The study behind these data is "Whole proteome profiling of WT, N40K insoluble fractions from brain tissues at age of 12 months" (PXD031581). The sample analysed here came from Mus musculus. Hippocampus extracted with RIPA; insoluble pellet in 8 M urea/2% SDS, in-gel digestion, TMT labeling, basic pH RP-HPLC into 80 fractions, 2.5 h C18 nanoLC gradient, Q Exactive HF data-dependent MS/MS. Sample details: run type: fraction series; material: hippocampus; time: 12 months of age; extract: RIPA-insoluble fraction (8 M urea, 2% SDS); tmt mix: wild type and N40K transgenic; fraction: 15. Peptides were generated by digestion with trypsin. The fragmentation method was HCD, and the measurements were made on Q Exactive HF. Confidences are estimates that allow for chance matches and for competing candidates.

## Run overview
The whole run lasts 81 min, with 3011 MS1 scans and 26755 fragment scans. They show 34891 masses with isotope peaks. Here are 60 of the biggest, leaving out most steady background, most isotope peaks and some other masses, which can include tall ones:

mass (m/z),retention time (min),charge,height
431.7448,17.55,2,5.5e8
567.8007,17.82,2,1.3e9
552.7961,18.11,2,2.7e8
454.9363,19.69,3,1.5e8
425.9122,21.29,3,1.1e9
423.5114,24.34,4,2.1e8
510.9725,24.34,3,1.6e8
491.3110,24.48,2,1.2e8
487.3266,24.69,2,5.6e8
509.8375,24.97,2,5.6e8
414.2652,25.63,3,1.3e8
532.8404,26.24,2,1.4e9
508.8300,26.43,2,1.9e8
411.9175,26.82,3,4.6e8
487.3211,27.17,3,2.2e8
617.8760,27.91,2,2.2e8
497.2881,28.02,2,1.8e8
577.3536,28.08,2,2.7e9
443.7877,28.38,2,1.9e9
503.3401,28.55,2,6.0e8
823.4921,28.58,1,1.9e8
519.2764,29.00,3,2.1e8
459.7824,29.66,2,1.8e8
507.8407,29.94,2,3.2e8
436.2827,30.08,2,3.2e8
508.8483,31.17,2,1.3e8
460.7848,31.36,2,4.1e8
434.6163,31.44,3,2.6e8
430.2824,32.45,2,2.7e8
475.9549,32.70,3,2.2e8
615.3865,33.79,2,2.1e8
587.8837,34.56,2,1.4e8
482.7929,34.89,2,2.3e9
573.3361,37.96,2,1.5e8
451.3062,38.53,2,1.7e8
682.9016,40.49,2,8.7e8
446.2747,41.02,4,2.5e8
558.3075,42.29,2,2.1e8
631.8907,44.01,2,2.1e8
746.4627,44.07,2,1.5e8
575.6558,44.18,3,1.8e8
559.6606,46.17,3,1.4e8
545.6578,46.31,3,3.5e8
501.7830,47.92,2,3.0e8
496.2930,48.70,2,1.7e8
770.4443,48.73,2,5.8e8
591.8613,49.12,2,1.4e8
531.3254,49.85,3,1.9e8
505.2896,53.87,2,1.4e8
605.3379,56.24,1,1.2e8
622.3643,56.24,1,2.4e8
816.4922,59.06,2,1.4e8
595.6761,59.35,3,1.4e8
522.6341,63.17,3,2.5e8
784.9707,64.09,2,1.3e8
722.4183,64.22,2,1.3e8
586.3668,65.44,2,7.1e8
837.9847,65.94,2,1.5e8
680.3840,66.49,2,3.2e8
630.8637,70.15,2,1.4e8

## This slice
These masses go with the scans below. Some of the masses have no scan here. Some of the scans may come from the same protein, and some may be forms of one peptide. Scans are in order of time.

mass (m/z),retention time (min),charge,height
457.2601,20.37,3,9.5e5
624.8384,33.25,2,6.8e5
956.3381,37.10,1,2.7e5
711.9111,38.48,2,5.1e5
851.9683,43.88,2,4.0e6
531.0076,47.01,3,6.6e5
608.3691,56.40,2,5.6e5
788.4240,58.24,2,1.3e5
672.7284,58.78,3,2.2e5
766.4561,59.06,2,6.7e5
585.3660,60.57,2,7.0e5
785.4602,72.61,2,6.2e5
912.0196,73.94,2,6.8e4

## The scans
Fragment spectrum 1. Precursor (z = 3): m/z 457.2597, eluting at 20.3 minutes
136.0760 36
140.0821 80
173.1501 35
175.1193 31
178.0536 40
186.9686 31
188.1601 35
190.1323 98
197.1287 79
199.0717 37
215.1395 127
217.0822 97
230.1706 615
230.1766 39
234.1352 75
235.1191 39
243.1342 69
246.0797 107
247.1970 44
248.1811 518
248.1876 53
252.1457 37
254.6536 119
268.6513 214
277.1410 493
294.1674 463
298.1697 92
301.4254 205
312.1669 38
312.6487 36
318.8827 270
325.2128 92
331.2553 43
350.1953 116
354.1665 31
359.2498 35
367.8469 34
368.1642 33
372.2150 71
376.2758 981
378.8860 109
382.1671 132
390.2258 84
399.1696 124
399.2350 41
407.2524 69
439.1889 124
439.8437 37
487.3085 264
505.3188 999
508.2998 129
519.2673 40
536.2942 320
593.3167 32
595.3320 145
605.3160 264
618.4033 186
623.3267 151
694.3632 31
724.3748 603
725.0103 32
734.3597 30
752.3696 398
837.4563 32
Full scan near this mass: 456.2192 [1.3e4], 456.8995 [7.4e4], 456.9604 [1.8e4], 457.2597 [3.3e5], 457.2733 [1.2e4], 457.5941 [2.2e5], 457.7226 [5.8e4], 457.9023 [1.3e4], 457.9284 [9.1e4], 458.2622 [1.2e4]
Ions assigned: y1+ = 376.28, y2+ = 505.32, y3+ = 618.40, b2+ = 294.17, b3+ = 407.25, b4+ = 536.29, b4++ = 268.65, b5+ = 623.33, b5++ = 312.17, b6+ = 752.37, y1-NH3+ = 359.25, y2-H2O+ = 487.31, b2-NH3+ = 277.14, b3-NH3+ = 390.23, b4-NH3+ = 519.27, b5-H2O+ = 605.32, b6-H2O+ = 734.36, a4+ = 508.30, a5+ = 595.33, a6+ = 724.37, int. ES-H2O = 199.07, int. IE-CO = 215.14, int. ES = 217.08, int. IE = 243.13, int. RIE = 399.24, whole tag = 230.17
Proposed sequence: HRIESELEK[TMT6plex] (prob. 99%)

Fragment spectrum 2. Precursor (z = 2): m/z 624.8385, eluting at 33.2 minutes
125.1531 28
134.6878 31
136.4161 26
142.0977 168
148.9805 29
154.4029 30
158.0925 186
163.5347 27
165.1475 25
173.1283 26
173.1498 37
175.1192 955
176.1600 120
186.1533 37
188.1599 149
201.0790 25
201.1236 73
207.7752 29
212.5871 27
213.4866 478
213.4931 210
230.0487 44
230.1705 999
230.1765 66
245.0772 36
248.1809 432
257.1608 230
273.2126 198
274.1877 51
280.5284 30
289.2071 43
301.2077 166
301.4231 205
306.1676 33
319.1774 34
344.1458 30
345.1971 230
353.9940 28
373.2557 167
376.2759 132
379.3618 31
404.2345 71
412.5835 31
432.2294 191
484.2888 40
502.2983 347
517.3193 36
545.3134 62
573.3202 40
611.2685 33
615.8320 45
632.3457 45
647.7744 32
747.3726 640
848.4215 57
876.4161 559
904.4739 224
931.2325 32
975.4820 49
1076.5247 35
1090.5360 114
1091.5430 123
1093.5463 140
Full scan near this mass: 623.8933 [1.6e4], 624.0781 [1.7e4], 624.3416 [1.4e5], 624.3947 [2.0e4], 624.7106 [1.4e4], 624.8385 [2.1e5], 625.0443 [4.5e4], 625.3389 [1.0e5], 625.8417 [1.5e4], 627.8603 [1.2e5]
Ions assigned: y1+ = 175.12, y2+ = 274.19, y3+ = 373.26, y4+ = 502.30, y8+ = 904.47, b1+ = 345.20, b2+ = 432.23, b3+ = 545.31, b4+ = 632.35, b5+ = 747.37, b6+ = 876.42, b7+ = 975.48, y1-NH3+ = 158.09, y2-NH3+ = 257.16, y4-H2O+ = 484.29, a2+ = 404.23, a3+ = 517.32, a6+ = 848.42, prec-H2O++ = 615.83, int. SL-CO = 173.13, int. SL = 201.12, int. DE = 245.08, int. DEV = 344.15, whole tag = 230.17
Proposed sequence: [TMT6plex]-DSLSDEVVR (prob. 99%)

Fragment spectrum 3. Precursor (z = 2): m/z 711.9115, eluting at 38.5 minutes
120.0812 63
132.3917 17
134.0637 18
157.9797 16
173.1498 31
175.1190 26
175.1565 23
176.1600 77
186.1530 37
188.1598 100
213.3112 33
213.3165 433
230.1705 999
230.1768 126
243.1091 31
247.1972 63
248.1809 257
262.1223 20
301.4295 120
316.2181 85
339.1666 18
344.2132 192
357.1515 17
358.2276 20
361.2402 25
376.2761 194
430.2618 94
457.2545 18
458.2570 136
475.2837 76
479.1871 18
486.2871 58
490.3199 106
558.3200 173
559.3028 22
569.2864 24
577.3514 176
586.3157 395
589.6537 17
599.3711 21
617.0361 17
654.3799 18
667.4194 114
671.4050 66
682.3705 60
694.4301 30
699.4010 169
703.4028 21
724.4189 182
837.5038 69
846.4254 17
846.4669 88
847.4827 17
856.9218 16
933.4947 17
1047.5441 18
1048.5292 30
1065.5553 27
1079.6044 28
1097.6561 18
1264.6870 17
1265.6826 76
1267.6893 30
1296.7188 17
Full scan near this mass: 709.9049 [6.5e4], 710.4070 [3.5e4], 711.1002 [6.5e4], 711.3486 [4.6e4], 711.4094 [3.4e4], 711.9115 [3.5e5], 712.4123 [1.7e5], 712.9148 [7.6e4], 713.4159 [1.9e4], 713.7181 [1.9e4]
Ions assigned: y1+ = 376.28, y2+ = 490.32, y3+ = 577.35, y4+ = 724.42, y5+ = 837.50, y7+ = 1079.60, b1+ = 344.21, b2+ = 458.26, b3+ = 586.32, b4+ = 699.40, b5+ = 846.47, b6+ = 933.49, b7+ = 1047.54, b3-NH3+ = 569.29, b4-NH3+ = 682.37, a1+ = 316.22, a2+ = 430.26, a3+ = 558.32, a4+ = 671.41, prec-NH3++ = 703.40, int. NQ = 243.11, imm(F) = 120.08, whole tag = 230.17
Proposed sequence: [TMT6plex]-NNQIFSNK[TMT6plex] (prob. 99%)

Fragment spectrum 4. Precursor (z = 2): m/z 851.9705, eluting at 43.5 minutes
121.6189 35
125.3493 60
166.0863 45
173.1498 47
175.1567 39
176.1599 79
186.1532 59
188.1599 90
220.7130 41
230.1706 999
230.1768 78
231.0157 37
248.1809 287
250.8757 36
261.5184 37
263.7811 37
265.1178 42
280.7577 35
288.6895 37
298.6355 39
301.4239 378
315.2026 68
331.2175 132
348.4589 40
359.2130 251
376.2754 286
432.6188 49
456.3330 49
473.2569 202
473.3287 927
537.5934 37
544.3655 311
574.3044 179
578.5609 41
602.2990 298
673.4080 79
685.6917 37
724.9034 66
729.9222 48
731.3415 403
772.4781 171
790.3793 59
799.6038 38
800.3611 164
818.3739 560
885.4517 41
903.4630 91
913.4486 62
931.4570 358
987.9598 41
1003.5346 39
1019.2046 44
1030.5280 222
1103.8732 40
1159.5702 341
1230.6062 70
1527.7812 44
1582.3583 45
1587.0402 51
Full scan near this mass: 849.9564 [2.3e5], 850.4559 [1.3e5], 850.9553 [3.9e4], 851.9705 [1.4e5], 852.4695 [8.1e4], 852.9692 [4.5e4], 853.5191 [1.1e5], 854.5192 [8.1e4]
Ions assigned: y1+ = 376.28, y2+ = 473.33, y3+ = 544.37, y4+ = 673.41, y5+ = 772.48, b1+ = 359.21, b2+ = 473.26, b3+ = 602.30, b4+ = 731.34, b5+ = 818.37, b6+ = 931.46, b7+ = 1030.53, b8+ = 1159.57, b9+ = 1230.61, b5-H2O+ = 800.36, b6-H2O+ = 913.45, a1+ = 331.22, a3+ = 574.30, a5+ = 790.38, a6+ = 903.46, whole tag = 230.17
Proposed sequence: [TMT6plex]-ENEESIVEAPK[TMT6plex] (prob. 99%)

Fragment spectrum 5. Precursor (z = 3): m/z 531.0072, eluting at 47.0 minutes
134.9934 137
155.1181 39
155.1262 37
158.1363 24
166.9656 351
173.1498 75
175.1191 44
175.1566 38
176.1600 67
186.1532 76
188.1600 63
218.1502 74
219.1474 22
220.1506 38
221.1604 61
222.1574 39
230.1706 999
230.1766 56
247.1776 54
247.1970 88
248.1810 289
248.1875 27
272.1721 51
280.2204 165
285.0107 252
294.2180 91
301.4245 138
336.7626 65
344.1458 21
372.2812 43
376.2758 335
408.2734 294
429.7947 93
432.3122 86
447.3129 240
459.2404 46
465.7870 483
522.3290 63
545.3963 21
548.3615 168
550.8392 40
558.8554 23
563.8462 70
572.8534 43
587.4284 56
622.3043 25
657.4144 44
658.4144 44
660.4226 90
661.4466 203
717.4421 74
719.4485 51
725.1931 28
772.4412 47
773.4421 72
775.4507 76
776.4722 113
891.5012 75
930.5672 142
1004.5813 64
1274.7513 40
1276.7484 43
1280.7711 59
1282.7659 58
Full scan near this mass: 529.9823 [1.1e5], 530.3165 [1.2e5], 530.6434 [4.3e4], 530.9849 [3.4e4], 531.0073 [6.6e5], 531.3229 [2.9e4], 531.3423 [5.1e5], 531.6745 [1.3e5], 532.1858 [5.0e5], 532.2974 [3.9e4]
Ions assigned: y1+ = 376.28, y2+ = 447.31, y3+ = 548.36, y4+ = 661.45, y5+ = 776.47, y6+ = 891.50, y7+ = 1004.58, b1+ = 587.43, b1++ = 294.22, b3++ = 408.27, b4+ = 930.57, b4++ = 465.79, b5++ = 522.33, b6++ = 572.85, b6-H2O++ = 563.85, int. IDD = 344.15, whole tag = 230.17
Proposed sequence: [TMT6plex]-K[TMT6plex]IDDLTAK[TMT6plex] (prob. 99%)

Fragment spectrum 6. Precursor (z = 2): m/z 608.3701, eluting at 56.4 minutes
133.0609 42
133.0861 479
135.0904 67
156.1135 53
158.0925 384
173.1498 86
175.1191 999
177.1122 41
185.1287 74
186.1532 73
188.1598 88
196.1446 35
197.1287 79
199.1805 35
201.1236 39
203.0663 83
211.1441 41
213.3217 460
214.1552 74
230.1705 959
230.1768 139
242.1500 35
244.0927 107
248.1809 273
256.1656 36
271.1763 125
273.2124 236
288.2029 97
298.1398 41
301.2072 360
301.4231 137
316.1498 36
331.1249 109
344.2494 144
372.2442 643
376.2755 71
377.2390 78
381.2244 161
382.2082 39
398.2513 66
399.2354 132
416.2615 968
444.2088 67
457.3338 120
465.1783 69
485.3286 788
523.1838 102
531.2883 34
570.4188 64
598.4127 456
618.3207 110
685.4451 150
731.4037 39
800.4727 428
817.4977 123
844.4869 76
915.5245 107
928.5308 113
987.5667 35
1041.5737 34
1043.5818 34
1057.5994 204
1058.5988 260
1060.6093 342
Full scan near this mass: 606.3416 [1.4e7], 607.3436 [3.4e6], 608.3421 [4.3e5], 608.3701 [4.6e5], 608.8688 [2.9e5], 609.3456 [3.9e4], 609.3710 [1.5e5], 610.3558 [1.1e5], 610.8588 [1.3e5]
Ions assigned: y1+ = 175.12, y2+ = 288.20, y3+ = 416.26, y4+ = 531.29, y5+ = 618.32, y6+ = 731.40, y7+ = 844.49, y8+ = 915.52, b1+ = 301.21, b2+ = 372.24, b3+ = 485.33, b4+ = 598.41, b5+ = 685.45, b6+ = 800.47, b7+ = 928.53, y1-NH3+ = 158.09, y2-NH3+ = 271.18, y3-H2O+ = 398.25, y3-NH3+ = 399.24, a1+ = 273.21, a2+ = 344.25, a3+ = 457.33, a4+ = 570.42, int. AL = 185.13, int. LS = 201.12, int. SD = 203.07, int. QL-CO = 214.16, int. QL = 242.15, int. DQ = 244.09, int. LSD-H2O = 298.14, int. LSD = 316.15, int. SDQ = 331.12, int. LSDQ = 444.21, whole tag = 230.17
Proposed sequence: [TMT6plex]-AALLSDQLR (prob. 99%)

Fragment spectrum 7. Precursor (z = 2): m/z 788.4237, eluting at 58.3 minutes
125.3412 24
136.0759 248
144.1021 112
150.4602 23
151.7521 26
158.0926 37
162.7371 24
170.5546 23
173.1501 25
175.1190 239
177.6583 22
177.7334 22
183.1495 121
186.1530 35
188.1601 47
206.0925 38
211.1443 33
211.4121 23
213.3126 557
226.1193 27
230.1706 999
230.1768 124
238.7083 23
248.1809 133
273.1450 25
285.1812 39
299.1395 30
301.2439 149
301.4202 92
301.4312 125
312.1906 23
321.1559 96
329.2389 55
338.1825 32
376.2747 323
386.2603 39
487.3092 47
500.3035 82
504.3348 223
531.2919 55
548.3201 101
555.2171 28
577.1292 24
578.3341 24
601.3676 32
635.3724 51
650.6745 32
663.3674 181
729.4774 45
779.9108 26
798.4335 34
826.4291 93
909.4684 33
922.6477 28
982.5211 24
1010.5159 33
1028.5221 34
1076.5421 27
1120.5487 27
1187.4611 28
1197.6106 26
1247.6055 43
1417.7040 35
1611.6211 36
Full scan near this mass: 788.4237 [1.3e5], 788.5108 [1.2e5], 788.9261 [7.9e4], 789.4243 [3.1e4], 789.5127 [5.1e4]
Ions assigned: y1+ = 175.12, y2+ = 338.18, y4+ = 548.32, y8+ = 1076.54, y10+ = 1247.61, b1+ = 329.24, b2+ = 386.26, b3+ = 500.30, b4+ = 663.37, b5+ = 826.43, b7+ = 1028.52, y1-NH3+ = 158.09, y2-NH3+ = 321.16, y4-NH3+ = 531.29, b6-H2O+ = 909.47, b7-H2O+ = 1010.52, a1+ = 301.24, a4+ = 635.37, a5+ = 798.43, prec-NH3++ = 779.91, int. TPI = 312.19, imm(Y) = 136.08, whole tag = 230.17
Proposed sequence: [TMT6plex]-VGNYYTTPIYR (prob. 99%)

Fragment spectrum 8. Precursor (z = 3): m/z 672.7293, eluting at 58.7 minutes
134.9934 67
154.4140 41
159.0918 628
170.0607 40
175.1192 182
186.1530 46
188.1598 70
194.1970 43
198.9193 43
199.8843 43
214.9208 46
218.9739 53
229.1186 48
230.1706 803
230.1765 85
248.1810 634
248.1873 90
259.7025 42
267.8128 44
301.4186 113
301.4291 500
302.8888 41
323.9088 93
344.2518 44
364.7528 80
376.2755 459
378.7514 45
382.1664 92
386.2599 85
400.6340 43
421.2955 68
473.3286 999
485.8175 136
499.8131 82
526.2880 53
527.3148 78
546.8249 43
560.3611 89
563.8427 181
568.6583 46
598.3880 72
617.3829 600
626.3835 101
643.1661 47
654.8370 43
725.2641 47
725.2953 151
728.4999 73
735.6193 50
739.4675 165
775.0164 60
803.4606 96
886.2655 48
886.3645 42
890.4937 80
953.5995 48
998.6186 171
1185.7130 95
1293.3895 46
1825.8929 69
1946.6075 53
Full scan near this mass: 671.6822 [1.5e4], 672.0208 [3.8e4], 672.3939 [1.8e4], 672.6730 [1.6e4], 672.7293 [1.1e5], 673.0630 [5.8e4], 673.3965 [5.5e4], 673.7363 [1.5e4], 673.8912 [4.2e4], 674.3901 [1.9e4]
Ions assigned: y1+ = 376.28, y2+ = 473.33, y3+ = 560.36, y4+ = 617.38, y5+ = 803.46, y6+ = 890.49, b5++ = 378.75, b7+ = 998.62, b7++ = 499.81, b8++ = 563.84, b3-NH3+ = 527.31, b4-NH3+ = 626.38, b5-NH3+ = 739.47, imm(W) = 159.09, whole tag = 230.17
Proposed sequence: [TMT6plex]-GRTVIIEQSWGSPK[TMT6plex] (prob. 99%)

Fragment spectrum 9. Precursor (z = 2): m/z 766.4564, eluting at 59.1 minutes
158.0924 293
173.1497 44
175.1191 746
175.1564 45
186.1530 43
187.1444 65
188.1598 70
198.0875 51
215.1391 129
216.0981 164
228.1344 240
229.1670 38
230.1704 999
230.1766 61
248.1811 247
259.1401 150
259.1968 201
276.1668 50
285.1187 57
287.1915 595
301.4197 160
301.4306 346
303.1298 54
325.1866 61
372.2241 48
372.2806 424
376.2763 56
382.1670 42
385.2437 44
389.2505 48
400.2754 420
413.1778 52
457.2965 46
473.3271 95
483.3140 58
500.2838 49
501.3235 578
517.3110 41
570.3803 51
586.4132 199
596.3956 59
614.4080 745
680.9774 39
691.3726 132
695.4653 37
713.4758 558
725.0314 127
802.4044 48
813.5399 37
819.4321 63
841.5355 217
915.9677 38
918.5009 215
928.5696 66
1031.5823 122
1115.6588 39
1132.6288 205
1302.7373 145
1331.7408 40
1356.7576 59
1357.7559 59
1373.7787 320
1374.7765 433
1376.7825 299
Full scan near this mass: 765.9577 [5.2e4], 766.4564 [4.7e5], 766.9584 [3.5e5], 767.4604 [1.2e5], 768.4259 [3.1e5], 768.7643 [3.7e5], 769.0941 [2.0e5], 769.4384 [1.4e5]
Ions assigned: y1+ = 175.12, y2+ = 276.17, y3+ = 389.25, y4+ = 517.31, y6+ = 691.37, y7+ = 819.43, y8+ = 918.50, y9+ = 1031.58, y10+ = 1132.63, b1+ = 287.19, b2+ = 400.28, b3+ = 501.32, b4+ = 614.41, b5+ = 713.48, b6+ = 841.54, b7+ = 928.57, y1-NH3+ = 158.09, y2-NH3+ = 259.14, y3-NH3+ = 372.22, y4-NH3+ = 500.28, y7-NH3+ = 802.40, b3-H2O+ = 483.31, b4-H2O+ = 596.40, b5-H2O+ = 695.47, a1+ = 259.20, a2+ = 372.28, a3+ = 473.33, a4+ = 586.41, a6+ = 813.54, int. IT-CO = 187.14, int. QS-H2O = 198.09, int. IT = 215.14, int. QS = 216.10, int. VQ = 228.13, int. QSS-H2O = 285.12, int. QSS = 303.13, whole tag = 230.17
Proposed sequence: [TMT6plex]-GITIVQSSQLTR (prob. 99%)

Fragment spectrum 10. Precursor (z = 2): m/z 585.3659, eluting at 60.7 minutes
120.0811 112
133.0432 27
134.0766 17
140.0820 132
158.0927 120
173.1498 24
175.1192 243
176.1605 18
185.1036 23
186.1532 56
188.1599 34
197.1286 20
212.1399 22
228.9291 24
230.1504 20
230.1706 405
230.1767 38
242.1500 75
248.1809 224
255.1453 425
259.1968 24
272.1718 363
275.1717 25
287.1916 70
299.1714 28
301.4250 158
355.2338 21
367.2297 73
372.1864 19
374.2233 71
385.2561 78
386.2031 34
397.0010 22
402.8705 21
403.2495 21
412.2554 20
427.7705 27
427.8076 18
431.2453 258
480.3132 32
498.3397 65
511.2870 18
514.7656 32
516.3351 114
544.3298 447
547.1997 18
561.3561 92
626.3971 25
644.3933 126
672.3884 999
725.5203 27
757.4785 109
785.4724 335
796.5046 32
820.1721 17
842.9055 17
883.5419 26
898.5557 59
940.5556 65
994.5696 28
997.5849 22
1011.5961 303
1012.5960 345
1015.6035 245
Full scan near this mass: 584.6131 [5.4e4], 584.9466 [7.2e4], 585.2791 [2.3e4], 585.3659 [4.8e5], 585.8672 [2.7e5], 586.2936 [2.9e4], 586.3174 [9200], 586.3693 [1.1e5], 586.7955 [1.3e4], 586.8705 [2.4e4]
Ions assigned: y1+ = 175.12, y2+ = 272.17, y3+ = 385.26, y4+ = 498.34, y5+ = 626.40, y7+ = 796.50, y8+ = 883.54, b1+ = 287.19, b2+ = 374.22, b3+ = 431.25, b4+ = 544.33, b5+ = 672.39, b6+ = 785.47, b7+ = 898.56, y1-NH3+ = 158.09, y2-NH3+ = 255.15, a1+ = 259.20, a3+ = 403.25, a4+ = 516.34, a5+ = 644.39, a6+ = 757.48, int. LQ = 242.15, int. GLQ = 299.17, int. LQL = 355.23, int. SGLQ = 386.20, int. GLQL = 412.26, whole tag = 230.17
Proposed sequence: [TMT6plex]-GSGLQLLPR (prob. 99%)

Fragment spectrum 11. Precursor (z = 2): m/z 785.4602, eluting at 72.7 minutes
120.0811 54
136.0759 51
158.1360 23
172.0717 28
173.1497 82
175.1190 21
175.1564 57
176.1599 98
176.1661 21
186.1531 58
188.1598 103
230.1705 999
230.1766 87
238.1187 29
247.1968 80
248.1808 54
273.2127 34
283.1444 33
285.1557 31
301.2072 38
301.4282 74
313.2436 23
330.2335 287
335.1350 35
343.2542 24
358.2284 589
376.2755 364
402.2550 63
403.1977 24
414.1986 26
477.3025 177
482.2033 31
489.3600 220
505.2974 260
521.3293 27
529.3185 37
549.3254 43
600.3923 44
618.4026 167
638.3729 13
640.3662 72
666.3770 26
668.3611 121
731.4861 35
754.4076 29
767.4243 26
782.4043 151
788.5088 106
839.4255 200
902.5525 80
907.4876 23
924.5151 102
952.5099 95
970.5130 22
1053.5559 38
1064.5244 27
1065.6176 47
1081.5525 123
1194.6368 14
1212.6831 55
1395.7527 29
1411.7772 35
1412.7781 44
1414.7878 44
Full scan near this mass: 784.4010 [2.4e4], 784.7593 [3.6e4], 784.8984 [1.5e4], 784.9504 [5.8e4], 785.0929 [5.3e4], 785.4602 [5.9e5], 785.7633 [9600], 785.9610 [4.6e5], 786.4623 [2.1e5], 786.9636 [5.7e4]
Ions assigned: y1+ = 376.28, y2+ = 489.36, y3+ = 618.40, y4+ = 731.49, y5+ = 788.51, y6+ = 902.55, y7+ = 1065.62, y8+ = 1212.68, b1+ = 358.23, b2+ = 505.30, b3+ = 668.36, b4+ = 782.40, b5+ = 839.43, b6+ = 952.51, b7+ = 1081.55, b8+ = 1194.64, y3-H2O+ = 600.39, b7-NH3+ = 1064.52, a1+ = 330.23, a2+ = 477.30, a3+ = 640.37, a4+ = 754.41, a6+ = 924.52, a7+ = 1053.56, int. NG = 172.07, int. NGI = 285.16, int. YNG = 335.14, int. NGIE = 414.20, int. FYNG = 482.20, imm(F) = 120.08, imm(Y) = 136.08, whole tag = 230.17
Proposed sequence: [TMT6plex]-QFYNGIEIK[TMT6plex] (prob. 99%)

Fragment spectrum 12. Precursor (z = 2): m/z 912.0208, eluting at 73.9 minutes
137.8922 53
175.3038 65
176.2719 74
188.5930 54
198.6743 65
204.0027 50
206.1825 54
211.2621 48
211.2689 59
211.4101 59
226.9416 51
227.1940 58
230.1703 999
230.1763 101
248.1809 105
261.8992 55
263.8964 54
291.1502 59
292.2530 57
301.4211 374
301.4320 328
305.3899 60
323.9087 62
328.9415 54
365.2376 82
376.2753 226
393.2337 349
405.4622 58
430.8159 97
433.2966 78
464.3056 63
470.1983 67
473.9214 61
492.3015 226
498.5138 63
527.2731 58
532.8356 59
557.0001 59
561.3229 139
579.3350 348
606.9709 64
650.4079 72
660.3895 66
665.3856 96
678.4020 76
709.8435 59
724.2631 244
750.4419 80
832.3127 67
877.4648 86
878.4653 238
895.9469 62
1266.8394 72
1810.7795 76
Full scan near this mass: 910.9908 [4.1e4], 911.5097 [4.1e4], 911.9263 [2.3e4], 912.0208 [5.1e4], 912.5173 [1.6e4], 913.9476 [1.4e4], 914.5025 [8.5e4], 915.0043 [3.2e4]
Ions assigned: y1+ = 376.28, y2+ = 433.30, y4+ = 665.39, y6+ = 877.46, b1+ = 393.23, b2+ = 492.30, b3+ = 579.34, b4+ = 678.40, b3-H2O+ = 561.32, b4-H2O+ = 660.39, a1+ = 365.24, a2+ = 464.31, a4+ = 650.41, whole tag = 230.17, y6+ 13C = 878.47
Proposed sequence: [TMT6plex]-YVSVAPVPDTMGK[TMT6plex] as its M+1 isotope (prob. 99%)

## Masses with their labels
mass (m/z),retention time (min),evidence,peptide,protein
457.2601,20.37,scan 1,HRIESELEK[TMT6plex],Iqsec1
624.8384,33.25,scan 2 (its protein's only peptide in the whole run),[TMT6plex]-DSLSDEVVR,Hsdl2 (rests on one peptide)
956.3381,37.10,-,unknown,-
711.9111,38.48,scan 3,[TMT6plex]-NNQIFSNK[TMT6plex],Fbxo10
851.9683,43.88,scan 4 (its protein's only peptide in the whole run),[TMT6plex]-ENEESIVEAPK[TMT6plex],Gprasp1 (rests on one peptide)
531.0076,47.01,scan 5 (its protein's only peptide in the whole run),[TMT6plex]-K[TMT6plex]IDDLTAK[TMT6plex],Ankrd26 (rests on one peptide)
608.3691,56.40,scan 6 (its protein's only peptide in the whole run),[TMT6plex]-AALLSDQLR,Ribc1 (rests on one peptide)
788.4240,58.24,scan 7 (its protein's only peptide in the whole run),[TMT6plex]-VGNYYTTPIYR,Yju2b (rests on one peptide)
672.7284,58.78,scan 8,[TMT6plex]-GRTVIIEQSWGSPK[TMT6plex],Hspd1
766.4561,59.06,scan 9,[TMT6plex]-GITIVQSSQLTR,Fbxo10
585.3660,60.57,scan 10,[TMT6plex]-GSGLQLLPR,Fbxo10
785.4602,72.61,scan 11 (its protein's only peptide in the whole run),[TMT6plex]-QFYNGIEIK[TMT6plex],Ago1 (rests on one peptide)
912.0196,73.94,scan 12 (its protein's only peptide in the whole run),[TMT6plex]-YVSVAPVPDTMGK[TMT6plex] as its M+1 isotope,Smg6 (rests on one peptide)

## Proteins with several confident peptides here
- Scans 3, 9 and 10: 3 peptides of F-box only protein 10 (Fbxo10, Q7TQF2). These scans cover residues 543-550, 753-764 and 820-828 of its 950 residues.